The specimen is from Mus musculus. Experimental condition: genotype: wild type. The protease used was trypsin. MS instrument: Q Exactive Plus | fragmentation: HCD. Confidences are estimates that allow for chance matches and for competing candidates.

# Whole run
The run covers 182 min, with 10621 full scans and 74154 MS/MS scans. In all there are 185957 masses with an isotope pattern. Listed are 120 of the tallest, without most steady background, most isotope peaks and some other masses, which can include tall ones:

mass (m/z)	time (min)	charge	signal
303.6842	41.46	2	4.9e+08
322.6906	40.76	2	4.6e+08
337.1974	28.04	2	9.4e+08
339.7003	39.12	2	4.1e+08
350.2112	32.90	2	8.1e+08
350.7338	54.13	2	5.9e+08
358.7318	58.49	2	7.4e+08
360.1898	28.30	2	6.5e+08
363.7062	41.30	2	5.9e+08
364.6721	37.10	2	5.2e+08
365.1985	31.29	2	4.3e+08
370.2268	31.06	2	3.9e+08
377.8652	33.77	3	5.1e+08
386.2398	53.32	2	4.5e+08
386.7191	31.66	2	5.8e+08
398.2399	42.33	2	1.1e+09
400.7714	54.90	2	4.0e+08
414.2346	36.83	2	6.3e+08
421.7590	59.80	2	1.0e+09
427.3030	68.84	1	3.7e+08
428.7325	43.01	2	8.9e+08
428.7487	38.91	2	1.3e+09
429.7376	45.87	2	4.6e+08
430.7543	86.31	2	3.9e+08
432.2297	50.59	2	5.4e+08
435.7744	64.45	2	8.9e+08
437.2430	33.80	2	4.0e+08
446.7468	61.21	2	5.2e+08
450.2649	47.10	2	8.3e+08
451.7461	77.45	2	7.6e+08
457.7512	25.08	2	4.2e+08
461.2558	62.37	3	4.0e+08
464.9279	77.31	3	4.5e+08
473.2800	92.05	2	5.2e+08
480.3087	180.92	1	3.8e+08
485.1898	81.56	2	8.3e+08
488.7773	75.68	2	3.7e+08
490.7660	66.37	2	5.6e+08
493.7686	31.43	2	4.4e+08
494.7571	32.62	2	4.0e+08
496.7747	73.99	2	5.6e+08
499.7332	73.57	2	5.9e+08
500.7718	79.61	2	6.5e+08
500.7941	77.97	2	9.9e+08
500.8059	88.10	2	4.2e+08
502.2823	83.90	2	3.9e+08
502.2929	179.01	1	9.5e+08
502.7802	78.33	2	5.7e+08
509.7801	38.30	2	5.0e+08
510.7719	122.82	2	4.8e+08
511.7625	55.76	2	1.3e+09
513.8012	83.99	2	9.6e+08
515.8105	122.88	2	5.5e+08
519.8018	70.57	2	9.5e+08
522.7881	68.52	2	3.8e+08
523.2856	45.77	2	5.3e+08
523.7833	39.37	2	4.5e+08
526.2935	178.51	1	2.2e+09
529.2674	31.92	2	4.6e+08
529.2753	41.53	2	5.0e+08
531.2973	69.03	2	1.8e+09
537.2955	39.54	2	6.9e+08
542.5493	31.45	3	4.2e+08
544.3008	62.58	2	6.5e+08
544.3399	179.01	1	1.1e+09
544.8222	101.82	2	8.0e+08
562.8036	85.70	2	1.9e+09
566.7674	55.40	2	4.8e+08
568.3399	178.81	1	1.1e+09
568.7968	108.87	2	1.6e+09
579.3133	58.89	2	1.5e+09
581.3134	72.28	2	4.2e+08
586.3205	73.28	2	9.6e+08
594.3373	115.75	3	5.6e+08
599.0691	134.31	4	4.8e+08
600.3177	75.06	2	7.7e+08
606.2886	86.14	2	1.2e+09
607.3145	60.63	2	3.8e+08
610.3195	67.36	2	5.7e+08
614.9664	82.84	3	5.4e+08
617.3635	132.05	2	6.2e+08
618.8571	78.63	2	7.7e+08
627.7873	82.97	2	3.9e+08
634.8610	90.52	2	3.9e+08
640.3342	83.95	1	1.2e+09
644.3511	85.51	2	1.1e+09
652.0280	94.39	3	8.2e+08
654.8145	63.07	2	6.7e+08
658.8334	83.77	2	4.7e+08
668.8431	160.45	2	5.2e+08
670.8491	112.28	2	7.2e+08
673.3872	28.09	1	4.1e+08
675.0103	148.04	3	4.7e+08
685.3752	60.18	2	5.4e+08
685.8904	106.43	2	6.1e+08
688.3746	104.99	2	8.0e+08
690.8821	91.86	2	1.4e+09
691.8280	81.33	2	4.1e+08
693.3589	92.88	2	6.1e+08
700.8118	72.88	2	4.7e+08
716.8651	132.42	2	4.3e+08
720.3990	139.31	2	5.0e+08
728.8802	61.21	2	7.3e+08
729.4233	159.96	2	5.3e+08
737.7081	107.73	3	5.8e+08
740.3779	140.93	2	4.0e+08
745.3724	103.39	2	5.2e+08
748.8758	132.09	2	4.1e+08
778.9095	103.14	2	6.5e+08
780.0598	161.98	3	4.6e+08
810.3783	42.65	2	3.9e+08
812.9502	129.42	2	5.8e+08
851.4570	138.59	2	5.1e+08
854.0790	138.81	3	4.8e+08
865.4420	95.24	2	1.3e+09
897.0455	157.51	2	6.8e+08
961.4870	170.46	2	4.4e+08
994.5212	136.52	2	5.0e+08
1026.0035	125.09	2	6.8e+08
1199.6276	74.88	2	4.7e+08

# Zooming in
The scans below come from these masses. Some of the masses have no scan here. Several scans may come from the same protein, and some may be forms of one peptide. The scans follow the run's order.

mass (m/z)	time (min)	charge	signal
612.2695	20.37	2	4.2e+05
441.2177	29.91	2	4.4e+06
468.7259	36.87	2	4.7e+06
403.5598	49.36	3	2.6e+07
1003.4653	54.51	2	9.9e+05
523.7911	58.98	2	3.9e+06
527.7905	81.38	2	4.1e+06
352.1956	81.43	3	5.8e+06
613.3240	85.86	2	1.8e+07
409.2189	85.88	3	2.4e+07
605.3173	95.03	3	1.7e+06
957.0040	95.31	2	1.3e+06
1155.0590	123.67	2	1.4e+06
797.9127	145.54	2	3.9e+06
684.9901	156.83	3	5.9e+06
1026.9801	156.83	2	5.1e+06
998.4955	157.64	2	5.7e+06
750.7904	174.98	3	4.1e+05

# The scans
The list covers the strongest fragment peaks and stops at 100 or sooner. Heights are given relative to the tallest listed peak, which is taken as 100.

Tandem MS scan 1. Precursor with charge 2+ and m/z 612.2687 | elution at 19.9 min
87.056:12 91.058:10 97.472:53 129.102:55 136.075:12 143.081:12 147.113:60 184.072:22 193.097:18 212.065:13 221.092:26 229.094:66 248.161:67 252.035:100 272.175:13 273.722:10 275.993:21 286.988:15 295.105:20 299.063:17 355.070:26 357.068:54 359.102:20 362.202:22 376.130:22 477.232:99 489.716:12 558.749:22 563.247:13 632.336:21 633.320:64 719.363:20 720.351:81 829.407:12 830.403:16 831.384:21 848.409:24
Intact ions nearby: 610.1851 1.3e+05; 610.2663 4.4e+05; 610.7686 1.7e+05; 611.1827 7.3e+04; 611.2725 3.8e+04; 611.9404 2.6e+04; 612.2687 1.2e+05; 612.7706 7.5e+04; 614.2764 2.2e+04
Peptide matches:
1. NNM[Oxidation]QSGVN[Deamidated]NTK | 65%
2. NNM[Oxidation]QSGVNN[Deamidated]TK | 30%
Same sequence; the site is what is uncertain.
From: NADH dehydrogenase [ubiquinone] iron-sulfur protein 4, mitochondrial (Ndufs4, Q9CXZ1)
Identified fragments, taking the likeliest candidate:
147.113 y1
248.161 y2
362.202 y3
477.232 y4
633.320 y6
720.351 y7
848.409 y8
229.094 b2
376.130 b3
129.102 y1-H2O
830.403 y8-H2O
831.384 y8-NH3
489.716 y9-NH3++
212.065 b2-NH3
359.102 b3-NH3
87.056 a1

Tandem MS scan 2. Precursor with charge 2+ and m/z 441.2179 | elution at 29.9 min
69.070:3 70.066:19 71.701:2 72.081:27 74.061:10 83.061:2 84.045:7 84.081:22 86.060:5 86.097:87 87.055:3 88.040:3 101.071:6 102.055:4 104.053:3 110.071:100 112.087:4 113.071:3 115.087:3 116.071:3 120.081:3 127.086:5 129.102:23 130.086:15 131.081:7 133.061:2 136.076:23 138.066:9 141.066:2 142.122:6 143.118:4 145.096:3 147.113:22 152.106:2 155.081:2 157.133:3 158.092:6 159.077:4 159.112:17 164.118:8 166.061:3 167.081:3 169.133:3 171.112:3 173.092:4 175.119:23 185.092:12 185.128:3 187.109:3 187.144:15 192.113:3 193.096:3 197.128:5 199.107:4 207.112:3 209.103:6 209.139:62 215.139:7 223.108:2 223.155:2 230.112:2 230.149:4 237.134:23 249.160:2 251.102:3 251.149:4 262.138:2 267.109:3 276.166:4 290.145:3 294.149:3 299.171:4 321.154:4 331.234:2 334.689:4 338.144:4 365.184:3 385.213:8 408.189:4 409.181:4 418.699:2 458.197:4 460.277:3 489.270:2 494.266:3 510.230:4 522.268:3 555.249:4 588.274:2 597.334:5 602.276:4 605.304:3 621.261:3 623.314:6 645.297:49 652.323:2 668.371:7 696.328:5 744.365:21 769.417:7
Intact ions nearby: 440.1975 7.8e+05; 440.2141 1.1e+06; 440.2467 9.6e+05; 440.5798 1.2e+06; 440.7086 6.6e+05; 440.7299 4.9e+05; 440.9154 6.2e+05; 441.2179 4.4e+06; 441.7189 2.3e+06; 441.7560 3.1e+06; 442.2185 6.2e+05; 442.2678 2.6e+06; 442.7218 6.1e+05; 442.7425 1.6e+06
Peptide matches:
1. HVGYSYR | 99%
From: Glutamate receptor 1 (Gria1, P23818)
Identified fragments:
175.119 y1
588.274 y4
645.297 y5
744.365 y6
237.134 b2
158.092 y1-NH3
321.154 y2-NH3
408.189 y3-NH3
209.139 a2
72.081 V immonium
110.071 H immonium
112.087 R-NH3 immonium
136.076 Y immonium
Another precursor seems to contribute: ITAHEALK/2 at m/z 441.76, with y1 147.113, b2 215.139, y3 331.234, y4 460.277, y5 597.334, b6 623.314, y6 668.371, y7 769.417

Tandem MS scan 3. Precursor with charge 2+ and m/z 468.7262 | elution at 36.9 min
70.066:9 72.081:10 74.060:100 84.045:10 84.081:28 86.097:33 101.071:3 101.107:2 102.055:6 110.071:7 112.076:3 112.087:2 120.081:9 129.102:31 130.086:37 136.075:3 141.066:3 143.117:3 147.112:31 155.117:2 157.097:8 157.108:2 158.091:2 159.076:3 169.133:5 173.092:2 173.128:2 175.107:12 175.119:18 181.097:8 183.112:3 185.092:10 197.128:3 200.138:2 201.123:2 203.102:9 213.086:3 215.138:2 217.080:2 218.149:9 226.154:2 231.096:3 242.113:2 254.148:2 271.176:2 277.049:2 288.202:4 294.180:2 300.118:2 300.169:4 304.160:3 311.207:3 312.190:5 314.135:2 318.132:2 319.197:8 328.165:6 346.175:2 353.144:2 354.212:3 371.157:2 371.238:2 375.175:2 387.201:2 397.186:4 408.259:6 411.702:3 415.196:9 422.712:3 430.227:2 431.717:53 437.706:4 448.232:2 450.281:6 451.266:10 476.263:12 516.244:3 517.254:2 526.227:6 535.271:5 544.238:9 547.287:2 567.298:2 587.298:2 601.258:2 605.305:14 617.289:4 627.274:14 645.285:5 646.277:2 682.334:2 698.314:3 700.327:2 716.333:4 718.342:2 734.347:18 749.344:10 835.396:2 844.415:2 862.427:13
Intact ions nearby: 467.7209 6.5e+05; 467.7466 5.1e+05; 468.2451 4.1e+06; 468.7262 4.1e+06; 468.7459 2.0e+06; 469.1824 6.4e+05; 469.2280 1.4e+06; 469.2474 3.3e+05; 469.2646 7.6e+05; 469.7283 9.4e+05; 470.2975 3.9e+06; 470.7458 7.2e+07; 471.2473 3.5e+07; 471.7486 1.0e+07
Peptide matches:
1. TTEEGMIR | 99%
From: Glutamate receptor 1 (Gria1, P23818)
Identified fragments:
175.119 y1
288.202 y2
476.263 y4
605.305 y5
734.347 y6
835.396 y7
203.102 b2
157.108 y1-H2O
158.091 y1-NH3
271.176 y2-NH3
587.298 y5-H2O
716.333 y6-H2O
185.092 b2-H2O
314.135 b3-H2O
74.060 a1
175.107 a2
84.045 E-H2O immonium
86.097 L/I immonium
102.055 E immonium
112.087 R-NH3 immonium

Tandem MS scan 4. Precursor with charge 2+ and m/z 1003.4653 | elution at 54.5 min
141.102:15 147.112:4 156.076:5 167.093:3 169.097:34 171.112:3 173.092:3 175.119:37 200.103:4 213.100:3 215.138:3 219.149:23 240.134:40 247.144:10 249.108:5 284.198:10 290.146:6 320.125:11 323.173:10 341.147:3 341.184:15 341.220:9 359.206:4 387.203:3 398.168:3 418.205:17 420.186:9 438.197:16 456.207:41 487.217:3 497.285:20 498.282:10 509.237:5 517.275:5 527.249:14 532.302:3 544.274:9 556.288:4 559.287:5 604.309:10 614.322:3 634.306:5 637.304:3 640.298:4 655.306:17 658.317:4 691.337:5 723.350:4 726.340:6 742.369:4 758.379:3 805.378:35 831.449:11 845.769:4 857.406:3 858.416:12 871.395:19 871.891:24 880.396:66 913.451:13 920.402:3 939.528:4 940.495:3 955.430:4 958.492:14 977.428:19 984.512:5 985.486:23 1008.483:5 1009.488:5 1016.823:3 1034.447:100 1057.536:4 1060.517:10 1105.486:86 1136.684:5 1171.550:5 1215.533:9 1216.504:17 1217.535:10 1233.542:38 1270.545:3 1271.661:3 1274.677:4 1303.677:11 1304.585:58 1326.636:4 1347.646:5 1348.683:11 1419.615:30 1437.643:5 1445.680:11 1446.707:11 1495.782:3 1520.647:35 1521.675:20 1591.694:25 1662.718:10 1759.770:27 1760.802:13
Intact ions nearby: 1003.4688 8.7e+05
Peptide matches:
1. FVPAATDAQAGGDNSSVQN[Deamidated]R | 99%
From: Glutamate receptor 1 (Gria1, P23818)
Identified fragments:
175.119 y1
290.146 y2
418.205 y3
517.275 y4
604.309 y5
691.337 y6
805.378 y7
920.402 y8
977.428 y9
1034.447 y10
1105.486 y11
1233.542 y12
1304.585 y13
1419.615 y14
1520.647 y15
1591.694 y16
1662.718 y17
1759.770 y18
880.396 y18++
247.144 b2
1215.533 y12-H2O
1216.504 y12-NH3
871.395 y18-H2O++
871.891 y18-NH3++
219.149 a2
141.102 internal PA-CO
169.097 internal PA
173.092 internal AT
200.103 internal AQ
240.134 internal PAA
341.184 internal PAAT
456.207 internal PAATD
527.249 internal PAATDA

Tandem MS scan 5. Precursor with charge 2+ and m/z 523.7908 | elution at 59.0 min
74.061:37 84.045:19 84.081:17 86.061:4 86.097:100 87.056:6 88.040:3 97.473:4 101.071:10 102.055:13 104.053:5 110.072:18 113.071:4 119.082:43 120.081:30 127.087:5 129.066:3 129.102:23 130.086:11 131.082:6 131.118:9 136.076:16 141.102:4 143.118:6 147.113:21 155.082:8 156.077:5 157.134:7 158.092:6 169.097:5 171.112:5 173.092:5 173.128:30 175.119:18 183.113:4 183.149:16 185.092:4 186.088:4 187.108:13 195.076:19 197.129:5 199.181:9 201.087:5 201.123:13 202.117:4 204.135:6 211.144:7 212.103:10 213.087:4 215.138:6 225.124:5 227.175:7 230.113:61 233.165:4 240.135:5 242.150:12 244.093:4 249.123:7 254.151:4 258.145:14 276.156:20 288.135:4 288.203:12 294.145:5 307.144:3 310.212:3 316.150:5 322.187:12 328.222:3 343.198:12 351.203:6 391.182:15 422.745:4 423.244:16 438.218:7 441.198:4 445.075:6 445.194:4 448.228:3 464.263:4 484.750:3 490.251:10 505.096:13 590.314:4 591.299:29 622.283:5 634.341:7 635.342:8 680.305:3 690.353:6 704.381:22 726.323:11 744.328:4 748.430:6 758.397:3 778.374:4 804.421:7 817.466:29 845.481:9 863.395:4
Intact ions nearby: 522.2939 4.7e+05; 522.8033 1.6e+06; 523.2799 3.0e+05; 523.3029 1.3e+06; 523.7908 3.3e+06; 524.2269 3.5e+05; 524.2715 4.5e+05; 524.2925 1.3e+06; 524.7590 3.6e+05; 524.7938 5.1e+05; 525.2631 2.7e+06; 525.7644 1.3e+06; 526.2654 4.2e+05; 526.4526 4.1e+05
Peptide matches:
1. TQLITVDEK | 99%
From: NADH dehydrogenase [ubiquinone] iron-sulfur protein 4, mitochondrial (Ndufs4, Q9CXZ1)
Identified fragments:
147.113 y1
276.156 y2
391.182 y3
490.251 y4
591.299 y5
704.381 y6
817.466 y7
230.113 b2
343.198 b3
129.102 y1-H2O
130.086 y1-NH3
258.145 y2-H2O
464.263 y8-H2O++
212.103 b2-H2O
213.087 b2-NH3
74.061 a1
202.117 a2
310.212 internal LIT-H2O
316.150 internal TVD
328.222 internal LIT
445.194 internal TVDE
84.045 E-H2O immonium
84.081 K-NH3 immonium
86.097 L/I immonium
88.040 D immonium
101.071 Q immonium
102.055 E immonium

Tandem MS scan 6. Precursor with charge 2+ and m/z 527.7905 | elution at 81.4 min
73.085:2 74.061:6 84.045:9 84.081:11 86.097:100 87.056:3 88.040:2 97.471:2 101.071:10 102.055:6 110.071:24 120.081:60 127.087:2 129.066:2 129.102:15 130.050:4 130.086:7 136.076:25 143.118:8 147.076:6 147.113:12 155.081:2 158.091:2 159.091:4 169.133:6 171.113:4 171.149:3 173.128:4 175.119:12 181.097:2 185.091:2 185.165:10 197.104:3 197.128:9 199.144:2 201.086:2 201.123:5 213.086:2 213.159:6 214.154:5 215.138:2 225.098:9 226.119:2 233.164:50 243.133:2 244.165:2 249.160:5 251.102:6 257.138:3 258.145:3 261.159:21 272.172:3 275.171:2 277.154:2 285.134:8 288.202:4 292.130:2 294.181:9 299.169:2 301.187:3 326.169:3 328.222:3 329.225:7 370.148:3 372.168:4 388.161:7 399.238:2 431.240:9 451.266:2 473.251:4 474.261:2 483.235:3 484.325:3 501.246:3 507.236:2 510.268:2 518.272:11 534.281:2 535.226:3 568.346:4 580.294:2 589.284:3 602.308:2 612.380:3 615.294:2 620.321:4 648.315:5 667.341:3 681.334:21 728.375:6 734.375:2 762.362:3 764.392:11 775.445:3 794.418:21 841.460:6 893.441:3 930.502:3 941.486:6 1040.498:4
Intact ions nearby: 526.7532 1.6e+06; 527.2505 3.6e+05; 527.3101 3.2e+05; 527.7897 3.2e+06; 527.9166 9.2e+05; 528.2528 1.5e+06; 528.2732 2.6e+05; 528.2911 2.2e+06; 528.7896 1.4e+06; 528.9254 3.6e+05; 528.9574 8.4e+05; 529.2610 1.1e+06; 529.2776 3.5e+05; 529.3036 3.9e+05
Peptide matches:
1. LFIYSHFK | 99%
From: Acyl-CoA-binding protein (Dbi, P31786)
Identified fragments:
147.113 y1
294.181 y2
431.240 y3
518.272 y4
681.334 y5
794.418 y6
941.486 y7
261.159 b2
129.102 y1-H2O
130.086 y1-NH3
277.154 y2-NH3
501.246 y4-NH3
233.164 a2
197.104 internal SH-CO
225.098 internal SH
251.102 internal YS
257.138 internal HF-CO
285.134 internal HF
370.148 internal YSH-H2O
372.168 internal SHF
388.161 internal YSH
535.226 internal YSHF
84.081 K-NH3 immonium
86.097 L/I immonium
110.071 H immonium
120.081 F immonium
136.076 Y immonium

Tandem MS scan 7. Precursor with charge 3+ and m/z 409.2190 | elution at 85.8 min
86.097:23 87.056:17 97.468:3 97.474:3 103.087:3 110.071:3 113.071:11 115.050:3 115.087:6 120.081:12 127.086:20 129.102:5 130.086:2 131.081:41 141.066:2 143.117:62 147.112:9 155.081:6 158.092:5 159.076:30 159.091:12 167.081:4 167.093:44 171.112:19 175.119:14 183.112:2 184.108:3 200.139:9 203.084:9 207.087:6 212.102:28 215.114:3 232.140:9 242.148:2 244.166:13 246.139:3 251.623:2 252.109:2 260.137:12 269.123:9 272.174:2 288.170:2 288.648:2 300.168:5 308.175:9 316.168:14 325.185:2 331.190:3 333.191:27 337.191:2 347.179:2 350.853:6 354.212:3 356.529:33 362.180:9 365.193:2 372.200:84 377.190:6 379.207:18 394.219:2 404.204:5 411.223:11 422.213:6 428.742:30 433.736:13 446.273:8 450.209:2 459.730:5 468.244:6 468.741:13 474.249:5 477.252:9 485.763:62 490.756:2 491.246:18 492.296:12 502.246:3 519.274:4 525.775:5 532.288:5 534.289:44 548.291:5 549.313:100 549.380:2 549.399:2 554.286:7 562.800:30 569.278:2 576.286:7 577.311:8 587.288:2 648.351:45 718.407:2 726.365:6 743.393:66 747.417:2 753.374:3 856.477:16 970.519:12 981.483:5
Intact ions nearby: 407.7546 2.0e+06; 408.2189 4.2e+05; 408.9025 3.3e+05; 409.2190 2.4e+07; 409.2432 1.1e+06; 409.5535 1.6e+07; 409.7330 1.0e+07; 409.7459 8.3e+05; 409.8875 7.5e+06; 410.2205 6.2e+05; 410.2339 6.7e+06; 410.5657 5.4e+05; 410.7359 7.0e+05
Peptide matches:
1. TGPNLH[Carbamidomethyl]GLFGR | 90%
From: Cytochrome c, somatic (Cycs, P62897)
Identified fragments:
175.119 y1
232.140 y2
379.207 y3
492.296 y4
549.313 y5
743.393 y6
372.200 y6++
856.477 y7
428.742 y7++
970.519 y8
485.763 y8++
534.289 y9++
356.529 y9+++
562.800 y10++
159.076 b2
158.092 y1-NH3
215.114 y2-NH3
362.180 y3-NH3
532.288 y5-NH3
726.365 y6-NH3
477.252 y8-NH3++
525.775 y9-NH3++
554.286 y10-NH3++
141.066 b2-H2O
131.081 a2
127.086 internal GP-CO
143.117 internal GL-CO
155.081 internal GP
171.112 internal GL
184.108 internal PN-CO
212.102 internal PN
252.109 internal H[Carbamidomethyl]G
269.123 internal GPN
325.185 internal PNL
365.193 internal LH[Carbamidomethyl]G
422.213 internal NLH[Carbamidomethyl]
576.286 internal PNLH[Carbamidomethyl]G
86.097 L/I immonium
87.056 N immonium
110.071 H immonium
120.081 F immonium

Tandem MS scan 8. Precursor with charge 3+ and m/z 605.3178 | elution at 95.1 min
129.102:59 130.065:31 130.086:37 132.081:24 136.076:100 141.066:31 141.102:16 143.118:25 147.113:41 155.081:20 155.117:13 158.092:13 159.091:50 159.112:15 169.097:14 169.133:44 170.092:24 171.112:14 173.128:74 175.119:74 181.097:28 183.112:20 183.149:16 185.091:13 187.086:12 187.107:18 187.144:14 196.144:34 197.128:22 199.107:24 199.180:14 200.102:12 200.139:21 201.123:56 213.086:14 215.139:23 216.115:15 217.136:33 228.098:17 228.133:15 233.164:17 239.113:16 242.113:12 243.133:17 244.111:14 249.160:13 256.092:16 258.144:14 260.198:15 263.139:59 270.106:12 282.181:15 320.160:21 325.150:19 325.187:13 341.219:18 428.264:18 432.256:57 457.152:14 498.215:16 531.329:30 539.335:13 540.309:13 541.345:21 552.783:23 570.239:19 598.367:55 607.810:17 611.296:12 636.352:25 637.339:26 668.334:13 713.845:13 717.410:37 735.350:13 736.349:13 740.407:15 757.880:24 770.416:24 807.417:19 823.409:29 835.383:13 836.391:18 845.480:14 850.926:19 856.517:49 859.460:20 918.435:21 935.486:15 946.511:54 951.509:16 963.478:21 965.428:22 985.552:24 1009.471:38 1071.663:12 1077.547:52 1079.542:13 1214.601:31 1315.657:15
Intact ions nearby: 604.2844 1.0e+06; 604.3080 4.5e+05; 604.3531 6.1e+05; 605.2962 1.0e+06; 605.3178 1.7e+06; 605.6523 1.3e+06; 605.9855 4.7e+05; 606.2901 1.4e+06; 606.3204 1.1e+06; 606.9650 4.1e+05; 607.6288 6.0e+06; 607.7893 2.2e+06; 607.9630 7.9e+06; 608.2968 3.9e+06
Peptide matches:
1. LSVAQTHMTQWVGTVR | 99%
From: RIKEN cDNA 2900026A02 gene (2900026A02Rik, A0A1D5RLN6)
Identified fragments:
175.119 y1
432.256 y4
531.329 y5
717.410 y6
946.511 y8
1077.547 y9
1214.601 y10
607.810 y10++
1315.657 y11
757.880 y13++
807.417 y14++
850.926 y15++
201.123 b2
158.092 y1-NH3
713.845 y12-NH3++
183.112 b2-H2O
282.181 b3-H2O
1079.542 b10-H2O
173.128 a2
258.144 internal SVA
498.215 internal QTHM
159.091 W immonium

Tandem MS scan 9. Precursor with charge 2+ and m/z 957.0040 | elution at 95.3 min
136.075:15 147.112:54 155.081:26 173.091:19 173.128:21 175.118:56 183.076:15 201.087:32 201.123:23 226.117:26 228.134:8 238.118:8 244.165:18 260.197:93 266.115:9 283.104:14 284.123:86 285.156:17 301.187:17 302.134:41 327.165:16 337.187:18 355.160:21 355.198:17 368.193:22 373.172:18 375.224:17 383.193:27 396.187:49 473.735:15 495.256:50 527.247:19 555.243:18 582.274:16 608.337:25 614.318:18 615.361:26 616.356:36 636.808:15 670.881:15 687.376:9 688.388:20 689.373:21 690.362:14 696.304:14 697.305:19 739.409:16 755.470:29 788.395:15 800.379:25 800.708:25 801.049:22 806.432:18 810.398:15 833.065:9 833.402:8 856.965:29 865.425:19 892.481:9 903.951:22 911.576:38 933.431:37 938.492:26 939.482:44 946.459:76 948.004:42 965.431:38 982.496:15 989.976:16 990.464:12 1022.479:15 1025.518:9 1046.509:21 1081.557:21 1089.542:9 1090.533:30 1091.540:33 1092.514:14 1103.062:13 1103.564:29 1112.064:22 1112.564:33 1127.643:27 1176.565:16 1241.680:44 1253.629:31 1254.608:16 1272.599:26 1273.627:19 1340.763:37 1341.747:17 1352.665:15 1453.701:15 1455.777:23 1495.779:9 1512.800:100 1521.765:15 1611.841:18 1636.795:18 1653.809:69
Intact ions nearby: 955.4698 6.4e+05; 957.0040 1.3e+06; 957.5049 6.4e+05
Peptide matches:
1. Q[Deamidated]ATVGDVNTDRPGLLDLK | 99%
From: Acyl-CoA-binding protein (Dbi, P31786)
Identified fragments:
147.112 y1
260.197 y2
375.224 y3
755.470 y7
911.576 y8
1127.643 y10
1241.680 y11
1340.763 y12
670.881 y12++
1455.777 y13
1512.800 y14
806.432 y15++
856.965 y16++
892.481 y17++
201.087 b2
302.134 b3
1653.809 b16
1495.779 y14-NH3
183.076 b2-H2O
284.123 b3-H2O
383.193 b4-H2O
555.243 b6-H2O
1521.765 b15-NH3
1636.795 b16-NH3
173.091 a2
948.004 parent-H2O++
373.172 internal TVGD

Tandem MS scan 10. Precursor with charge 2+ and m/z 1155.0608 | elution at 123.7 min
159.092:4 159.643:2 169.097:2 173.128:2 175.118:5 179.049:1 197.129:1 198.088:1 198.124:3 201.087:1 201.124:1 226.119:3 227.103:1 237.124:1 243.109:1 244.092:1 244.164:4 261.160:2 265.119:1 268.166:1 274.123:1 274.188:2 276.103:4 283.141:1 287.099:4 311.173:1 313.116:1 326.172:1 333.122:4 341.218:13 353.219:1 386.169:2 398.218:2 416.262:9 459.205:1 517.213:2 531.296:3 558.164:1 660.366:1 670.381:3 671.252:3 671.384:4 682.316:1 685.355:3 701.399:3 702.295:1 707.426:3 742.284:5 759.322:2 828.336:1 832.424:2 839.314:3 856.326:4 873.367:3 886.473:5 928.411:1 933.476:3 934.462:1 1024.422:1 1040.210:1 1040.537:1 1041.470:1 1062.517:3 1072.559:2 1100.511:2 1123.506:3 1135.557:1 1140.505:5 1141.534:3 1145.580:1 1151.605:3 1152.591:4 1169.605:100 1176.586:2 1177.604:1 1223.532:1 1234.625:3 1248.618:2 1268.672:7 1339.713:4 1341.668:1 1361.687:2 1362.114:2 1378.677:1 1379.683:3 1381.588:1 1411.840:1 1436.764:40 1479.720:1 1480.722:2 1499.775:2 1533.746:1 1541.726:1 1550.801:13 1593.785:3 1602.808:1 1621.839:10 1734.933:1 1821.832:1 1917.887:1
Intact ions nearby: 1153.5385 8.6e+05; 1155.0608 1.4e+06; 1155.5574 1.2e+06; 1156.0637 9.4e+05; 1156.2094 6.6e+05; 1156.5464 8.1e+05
Peptide matches:
1. GNAGDC[Carbamidomethyl]LANPAVPWGQGIDIQR | 99%
From: Glutamate receptor 1 (Gria1, P23818)
Identified fragments:
175.118 y1
416.262 y3
531.296 y4
701.399 y6
886.473 y8
1072.559 y9
1169.605 y10
1268.672 y11
1339.713 y12
1436.764 y13
1550.801 y14
1621.839 y15
1734.933 y16
243.109 b3
759.322 b8
873.367 b9
1140.505 b12
1151.605 y10-H2O
1152.591 y10-NH3
558.164 b6-NH3
671.252 b7-NH3
742.284 b8-NH3
856.326 b9-NH3
1024.422 b11-NH3
169.097 internal PA
197.129 internal VP
244.092 internal AGD
268.166 internal PAV
274.123 internal C[Carbamidomethyl]L
283.141 internal ANP
459.205 internal C[Carbamidomethyl]LAN
159.092 W immonium

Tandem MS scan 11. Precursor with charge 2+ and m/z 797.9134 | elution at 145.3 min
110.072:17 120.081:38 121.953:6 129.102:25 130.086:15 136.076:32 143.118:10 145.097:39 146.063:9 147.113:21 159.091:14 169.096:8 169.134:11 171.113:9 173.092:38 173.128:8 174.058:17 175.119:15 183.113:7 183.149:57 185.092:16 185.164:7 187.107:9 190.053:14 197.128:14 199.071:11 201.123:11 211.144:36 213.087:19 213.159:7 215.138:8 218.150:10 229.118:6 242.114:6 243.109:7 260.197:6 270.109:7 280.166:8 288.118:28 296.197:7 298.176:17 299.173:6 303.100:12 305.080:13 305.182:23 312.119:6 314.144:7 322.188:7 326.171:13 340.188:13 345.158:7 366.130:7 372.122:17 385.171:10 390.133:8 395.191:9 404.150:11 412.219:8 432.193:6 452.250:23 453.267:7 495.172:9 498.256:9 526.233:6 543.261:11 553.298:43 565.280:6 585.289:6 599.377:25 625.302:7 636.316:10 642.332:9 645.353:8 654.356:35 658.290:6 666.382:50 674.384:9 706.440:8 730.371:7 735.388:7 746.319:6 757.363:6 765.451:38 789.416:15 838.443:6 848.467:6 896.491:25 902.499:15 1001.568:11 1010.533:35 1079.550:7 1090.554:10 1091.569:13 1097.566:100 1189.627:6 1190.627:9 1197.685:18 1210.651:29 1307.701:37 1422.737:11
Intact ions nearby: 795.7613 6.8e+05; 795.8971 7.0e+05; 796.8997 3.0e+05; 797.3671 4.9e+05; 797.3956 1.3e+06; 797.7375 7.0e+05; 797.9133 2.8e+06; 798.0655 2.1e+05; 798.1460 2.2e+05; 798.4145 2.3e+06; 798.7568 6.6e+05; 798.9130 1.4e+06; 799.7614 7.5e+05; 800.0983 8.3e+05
Peptide matches:
1. TADPLSNMVLTFSAK | 99%
From: NADH dehydrogenase [ubiquinone] iron-sulfur protein 4, mitochondrial (Ndufs4, Q9CXZ1)
Identified fragments:
147.113 y1
218.150 y2
305.182 y3
452.250 y4
553.298 y5
666.382 y6
765.451 y7
896.491 y8
1010.533 y9
1097.566 y10
1210.651 y11
1307.701 y12
654.356 y12++
1422.737 y13
173.092 b2
288.118 b3
385.171 b4
498.256 b5
585.289 b6
129.102 y1-H2O
130.086 y1-NH3
201.123 y2-NH3
1079.550 y10-H2O
645.353 y12-H2O++
270.109 b3-H2O
145.097 a2
183.149 internal PL-CO
185.092 internal DP-CO
185.164 internal VL-CO
197.128 internal LT-H2O
211.144 internal PL
213.087 internal DP
213.159 internal VL
215.138 internal LT
280.166 internal PLS-H2O
298.176 internal PLS
326.171 internal DPL
345.158 internal NMV
412.219 internal PLSN
432.193 internal SNMV
543.261 internal PLSNM
642.332 internal PLSNMV
120.081 F immonium

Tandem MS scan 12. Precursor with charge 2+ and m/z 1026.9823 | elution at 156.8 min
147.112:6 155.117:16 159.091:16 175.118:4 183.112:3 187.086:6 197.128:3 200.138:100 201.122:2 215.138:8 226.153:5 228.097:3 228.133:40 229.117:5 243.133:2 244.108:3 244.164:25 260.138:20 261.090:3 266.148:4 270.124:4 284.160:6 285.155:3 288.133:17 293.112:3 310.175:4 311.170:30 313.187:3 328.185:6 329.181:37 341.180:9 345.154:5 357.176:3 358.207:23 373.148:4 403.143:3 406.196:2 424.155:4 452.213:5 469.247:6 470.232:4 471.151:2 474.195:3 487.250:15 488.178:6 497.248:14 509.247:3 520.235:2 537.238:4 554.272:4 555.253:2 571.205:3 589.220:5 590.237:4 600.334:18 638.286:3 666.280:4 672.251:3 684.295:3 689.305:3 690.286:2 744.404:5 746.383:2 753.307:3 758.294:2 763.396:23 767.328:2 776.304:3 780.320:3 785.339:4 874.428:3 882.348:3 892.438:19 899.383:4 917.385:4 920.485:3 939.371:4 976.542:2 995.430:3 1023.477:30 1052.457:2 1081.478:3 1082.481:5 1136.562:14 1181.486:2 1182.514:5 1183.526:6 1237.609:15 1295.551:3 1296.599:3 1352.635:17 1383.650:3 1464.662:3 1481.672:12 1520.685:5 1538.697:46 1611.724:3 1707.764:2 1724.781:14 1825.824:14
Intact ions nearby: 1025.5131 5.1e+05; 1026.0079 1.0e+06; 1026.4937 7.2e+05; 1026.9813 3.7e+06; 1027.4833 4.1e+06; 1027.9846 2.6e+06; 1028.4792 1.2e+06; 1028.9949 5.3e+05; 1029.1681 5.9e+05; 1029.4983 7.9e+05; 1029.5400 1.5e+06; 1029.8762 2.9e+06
Peptide matches:
1. [Carbamidomethyl]-GITWGEDTLMEYLENPK | 65%
From: Cytochrome c, somatic (Cycs, P62897), if the peptide is right
Identified fragments:
147.112 y1
244.164 y2
358.207 y3
487.250 y4
600.334 y5
763.396 y6
892.438 y7
1023.477 y8
1136.562 y9
1237.609 y10
1352.635 y11
1481.672 y12
1538.697 y13
1724.781 y14
1825.824 y15
228.133 b2
329.181 b3
226.153 y2-H2O
341.180 y3-NH3
874.428 y7-H2O
1464.662 y12-NH3
1520.685 y13-H2O
1707.764 y14-NH3
311.170 b3-H2O
497.248 b4-H2O
554.272 b5-H2O
899.383 b8-H2O
200.138 a2
197.128 internal IT-H2O
215.138 internal IT
243.133 internal LE
244.108 internal WG
260.138 internal TW-CO
261.090 internal ME
270.124 internal TW-H2O
288.133 internal TW
293.112 internal EY
345.154 internal TWG
357.176 internal LEN
373.148 internal WGE
403.143 internal GEDT
406.196 internal EYL
424.155 internal MEY
474.195 internal TWGE
488.178 internal WGED
520.235 internal YLEN
537.238 internal LMEY
159.091 W immonium

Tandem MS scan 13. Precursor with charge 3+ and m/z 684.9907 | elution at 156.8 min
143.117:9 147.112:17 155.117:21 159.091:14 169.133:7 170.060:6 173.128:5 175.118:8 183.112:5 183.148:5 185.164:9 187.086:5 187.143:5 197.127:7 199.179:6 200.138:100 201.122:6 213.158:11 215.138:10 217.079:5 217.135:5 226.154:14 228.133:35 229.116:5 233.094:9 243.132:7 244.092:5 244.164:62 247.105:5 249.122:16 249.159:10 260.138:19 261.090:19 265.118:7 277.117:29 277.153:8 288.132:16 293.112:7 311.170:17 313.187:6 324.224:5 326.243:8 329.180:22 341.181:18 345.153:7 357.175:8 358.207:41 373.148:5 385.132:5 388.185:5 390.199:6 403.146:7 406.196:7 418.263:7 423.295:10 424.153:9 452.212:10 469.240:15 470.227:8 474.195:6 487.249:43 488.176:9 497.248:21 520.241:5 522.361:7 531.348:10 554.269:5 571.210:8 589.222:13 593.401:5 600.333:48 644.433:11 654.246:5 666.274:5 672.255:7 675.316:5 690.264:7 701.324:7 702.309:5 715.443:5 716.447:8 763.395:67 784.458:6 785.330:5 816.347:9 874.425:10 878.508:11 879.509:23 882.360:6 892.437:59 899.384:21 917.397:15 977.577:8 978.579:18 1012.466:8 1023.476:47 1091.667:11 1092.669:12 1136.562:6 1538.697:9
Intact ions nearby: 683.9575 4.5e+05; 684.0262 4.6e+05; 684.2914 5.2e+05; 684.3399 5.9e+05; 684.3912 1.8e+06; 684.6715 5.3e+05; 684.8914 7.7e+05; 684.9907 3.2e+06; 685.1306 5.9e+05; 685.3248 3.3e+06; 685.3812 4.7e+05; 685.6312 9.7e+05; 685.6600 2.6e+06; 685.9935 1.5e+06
Peptide matches:
1. [Carbamidomethyl]-GITWGEDTLMEYLENPK | 65%
From: Cytochrome c, somatic (Cycs, P62897), if the peptide is right
Identified fragments:
147.112 y1
244.164 y2
358.207 y3
487.249 y4
600.333 y5
763.395 y6
892.437 y7
1023.476 y8
1136.562 y9
1538.697 y13
228.133 b2
329.180 b3
701.324 b6
816.347 b7
917.397 b8
226.154 y2-H2O
341.181 y3-NH3
469.240 y4-H2O
470.227 y4-NH3
874.425 y7-H2O
311.170 b3-H2O
497.248 b4-H2O
554.269 b5-H2O
899.384 b8-H2O
1012.466 b9-H2O
200.138 a2
187.143 internal IT-CO
197.127 internal IT-H2O
215.138 internal IT
217.079 internal DT
233.094 internal ME-CO
243.132 internal LE
244.092 internal EN
249.159 internal YL-CO
260.138 internal TW-CO
261.090 internal ME
265.118 internal EY-CO
277.153 internal YL
288.132 internal TW
293.112 internal EY
345.153 internal TWG
357.175 internal LEN
373.148 internal WGE
388.185 internal EYL-H2O
403.146 internal GEDT
406.196 internal EYL
424.153 internal MEY
474.195 internal TWGE
488.176 internal WGED
520.241 internal YLEN
159.091 W immonium

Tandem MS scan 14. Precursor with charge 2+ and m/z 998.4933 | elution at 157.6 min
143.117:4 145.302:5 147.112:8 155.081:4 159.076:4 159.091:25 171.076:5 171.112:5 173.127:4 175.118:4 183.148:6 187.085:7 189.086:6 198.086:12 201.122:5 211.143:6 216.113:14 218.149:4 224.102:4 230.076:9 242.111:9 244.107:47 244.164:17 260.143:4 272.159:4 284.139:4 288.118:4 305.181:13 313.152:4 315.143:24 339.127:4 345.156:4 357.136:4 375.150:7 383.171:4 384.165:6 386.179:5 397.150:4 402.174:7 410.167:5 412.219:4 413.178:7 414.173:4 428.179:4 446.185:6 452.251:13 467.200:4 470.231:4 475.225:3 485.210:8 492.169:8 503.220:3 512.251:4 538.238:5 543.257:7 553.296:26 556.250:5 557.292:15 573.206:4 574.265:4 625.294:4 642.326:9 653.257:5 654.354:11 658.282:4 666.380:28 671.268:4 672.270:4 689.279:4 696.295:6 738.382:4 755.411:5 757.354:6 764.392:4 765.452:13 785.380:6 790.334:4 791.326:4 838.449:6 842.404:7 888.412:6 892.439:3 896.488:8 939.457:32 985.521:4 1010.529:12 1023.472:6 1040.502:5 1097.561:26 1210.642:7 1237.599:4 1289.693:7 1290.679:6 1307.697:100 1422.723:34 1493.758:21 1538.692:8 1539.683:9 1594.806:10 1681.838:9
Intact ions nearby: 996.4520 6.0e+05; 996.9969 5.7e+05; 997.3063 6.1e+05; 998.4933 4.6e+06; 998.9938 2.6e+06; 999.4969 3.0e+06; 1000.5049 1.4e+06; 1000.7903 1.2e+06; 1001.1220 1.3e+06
Compared with scan 11, this peptide measures about 401.16 Da heavier. The peaks in common include scan 11's y7, y8, y9, y10, y11, y12, y12++ and y13. Shifted by that mass: that scan's b2 to 574.265 (b6 here), b3 to 689.279 (b7 here).
Peptide matches:
1. GWASTADPLSNMVLTFSAK | 99%
From: NADH dehydrogenase [ubiquinone] iron-sulfur protein 4, mitochondrial (Ndufs4, Q9CXZ1)
Identified fragments:
147.112 y1
218.149 y2
305.181 y3
452.251 y4
553.296 y5
666.380 y6
765.452 y7
896.488 y8
1010.529 y9
1097.561 y10
1210.642 y11
1307.697 y12
654.354 y12++
1422.723 y13
1493.758 y14
1594.806 y15
1681.838 y16
244.107 b2
315.143 b3
402.174 b4
503.220 b5
574.265 b6
689.279 b7
201.122 y2-NH3
1289.693 y12-H2O
1290.679 y12-NH3
738.382 y14-H2O++
384.165 b4-H2O
485.210 b5-H2O
556.250 b6-H2O
216.113 a2
475.225 a5
159.076 internal AS
171.076 internal ST-H2O
183.148 internal PL-CO
189.086 internal ST
211.143 internal PL
288.118 internal TAD
345.156 internal WAS
375.150 internal STAD
412.219 internal PLSN
543.257 internal PLSNM
642.326 internal PLSNMV
159.091 W immonium

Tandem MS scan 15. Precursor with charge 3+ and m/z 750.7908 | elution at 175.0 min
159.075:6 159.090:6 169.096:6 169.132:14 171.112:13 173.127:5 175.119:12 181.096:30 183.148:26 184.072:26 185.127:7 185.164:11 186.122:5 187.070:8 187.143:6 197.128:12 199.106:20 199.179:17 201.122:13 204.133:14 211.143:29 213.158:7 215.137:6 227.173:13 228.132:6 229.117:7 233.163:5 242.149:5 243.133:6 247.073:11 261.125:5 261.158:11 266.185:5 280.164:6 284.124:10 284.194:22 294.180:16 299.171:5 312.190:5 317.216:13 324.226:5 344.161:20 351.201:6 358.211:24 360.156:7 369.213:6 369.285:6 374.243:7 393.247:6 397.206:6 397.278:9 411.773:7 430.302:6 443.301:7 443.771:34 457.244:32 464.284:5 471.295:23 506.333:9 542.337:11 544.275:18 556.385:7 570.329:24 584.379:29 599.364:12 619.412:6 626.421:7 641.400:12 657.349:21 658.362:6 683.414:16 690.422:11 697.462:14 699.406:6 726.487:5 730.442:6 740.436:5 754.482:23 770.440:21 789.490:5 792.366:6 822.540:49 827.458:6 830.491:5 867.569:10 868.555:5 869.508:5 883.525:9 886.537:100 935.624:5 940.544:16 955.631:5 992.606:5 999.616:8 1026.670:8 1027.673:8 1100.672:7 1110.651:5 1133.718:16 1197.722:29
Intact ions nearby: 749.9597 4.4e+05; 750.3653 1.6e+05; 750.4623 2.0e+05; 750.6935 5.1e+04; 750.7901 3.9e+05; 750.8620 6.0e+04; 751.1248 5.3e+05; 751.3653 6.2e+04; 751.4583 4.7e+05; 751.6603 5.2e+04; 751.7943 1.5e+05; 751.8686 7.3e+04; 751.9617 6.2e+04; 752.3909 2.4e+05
Peptide matches:
1. ADPLFLLIGLPTIPVM[Oxidation]LILGK | 99%
From: E3 ubiquitin-protein ligase MARCHF5 (Marchf5, Q3KNM2)
Identified fragments:
204.133 y2
317.216 y3
430.302 y4
690.422 y6
789.490 y7
886.537 y8
443.771 y8++
999.616 y9
1100.672 y10
1197.722 y11
599.364 y11++
187.070 b2
284.124 b3
397.206 b4
544.275 b5
770.440 b7
883.525 b8
940.544 b9
186.122 y2-H2O
626.421 y6-CH4SO
822.540 y8-CH4SO
869.508 y8-NH3
411.773 y8-CH4SO++
935.624 y9-CH4SO
1133.718 y11-CH4SO
159.075 a2
369.213 a4
284.194 internal LIG
294.180 internal LPT-H2O
312.190 internal LPT
344.161 internal PVM[Oxidation]
358.211 internal PLF
374.243 internal LFL
397.278 internal LLIG
457.244 internal IPVM[Oxidation]
471.295 internal PLFL
570.329 internal PVM[Oxidation]LI
584.379 internal PLFLL
683.414 internal PVM[Oxidation]LIL
697.462 internal PLFLLI

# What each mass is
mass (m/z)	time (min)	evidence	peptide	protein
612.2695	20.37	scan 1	NNM[Oxidation]QSGVN[Deamidated]NTK (site uncertain)	Ndufs4
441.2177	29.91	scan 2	HVGYSYR	Gria1
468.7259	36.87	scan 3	TTEEGMIR	Gria1
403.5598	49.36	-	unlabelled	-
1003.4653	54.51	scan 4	FVPAATDAQAGGDNSSVQN[Deamidated]R	Gria1
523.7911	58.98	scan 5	TQLITVDEK	Ndufs4
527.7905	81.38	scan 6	LFIYSHFK	Dbi
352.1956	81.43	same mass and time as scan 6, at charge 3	LFIYSHFK	Dbi
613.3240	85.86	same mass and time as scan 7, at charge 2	TGPNLH[Carbamidomethyl]GLFGR	Cycs
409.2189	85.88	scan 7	TGPNLH[Carbamidomethyl]GLFGR	Cycs
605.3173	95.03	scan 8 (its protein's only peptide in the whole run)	LSVAQTHMTQWVGTVR	RIKEN cDNA 2900026A02 gene (A0A1D5RLN6) (rests on one peptide)
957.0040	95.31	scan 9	Q[Deamidated]ATVGDVNTDRPGLLDLK	Dbi
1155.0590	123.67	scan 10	GNAGDC[Carbamidomethyl]LANPAVPWGQGIDIQR	Gria1
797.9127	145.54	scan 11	TADPLSNMVLTFSAK	Ndufs4
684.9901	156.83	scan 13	[Carbamidomethyl]-GITWGEDTLMEYLENPK (uncertain)	Cycs, if the peptide is right
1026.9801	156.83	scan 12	[Carbamidomethyl]-GITWGEDTLMEYLENPK (uncertain)	Cycs, if the peptide is right
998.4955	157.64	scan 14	GWASTADPLSNMVLTFSAK	Ndufs4
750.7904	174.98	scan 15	ADPLFLLIGLPTIPVM[Oxidation]LILGK	Marchf5

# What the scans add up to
- Scans 1, 5, 11 and 14: 4 peptides of NADH dehydrogenase [ubiquinone] iron-sulfur protein 4, mitochondrial (Ndufs4, Q9CXZ1). These scans cover residues 50-58, 85-95 and 113-131 of its 175 residues.
- Scans 2, 3, 4 and 10: 4 peptides of Glutamate receptor 1 (Gria1, P23818). These scans cover residues 318-339, 388-407, 449-455 and 699-706 of its 907 residues.
- Scans 6 and 9: 2 peptides of Acyl-CoA-binding protein (Dbi, P31786). These scans cover residues 26-51 of its 87 residues.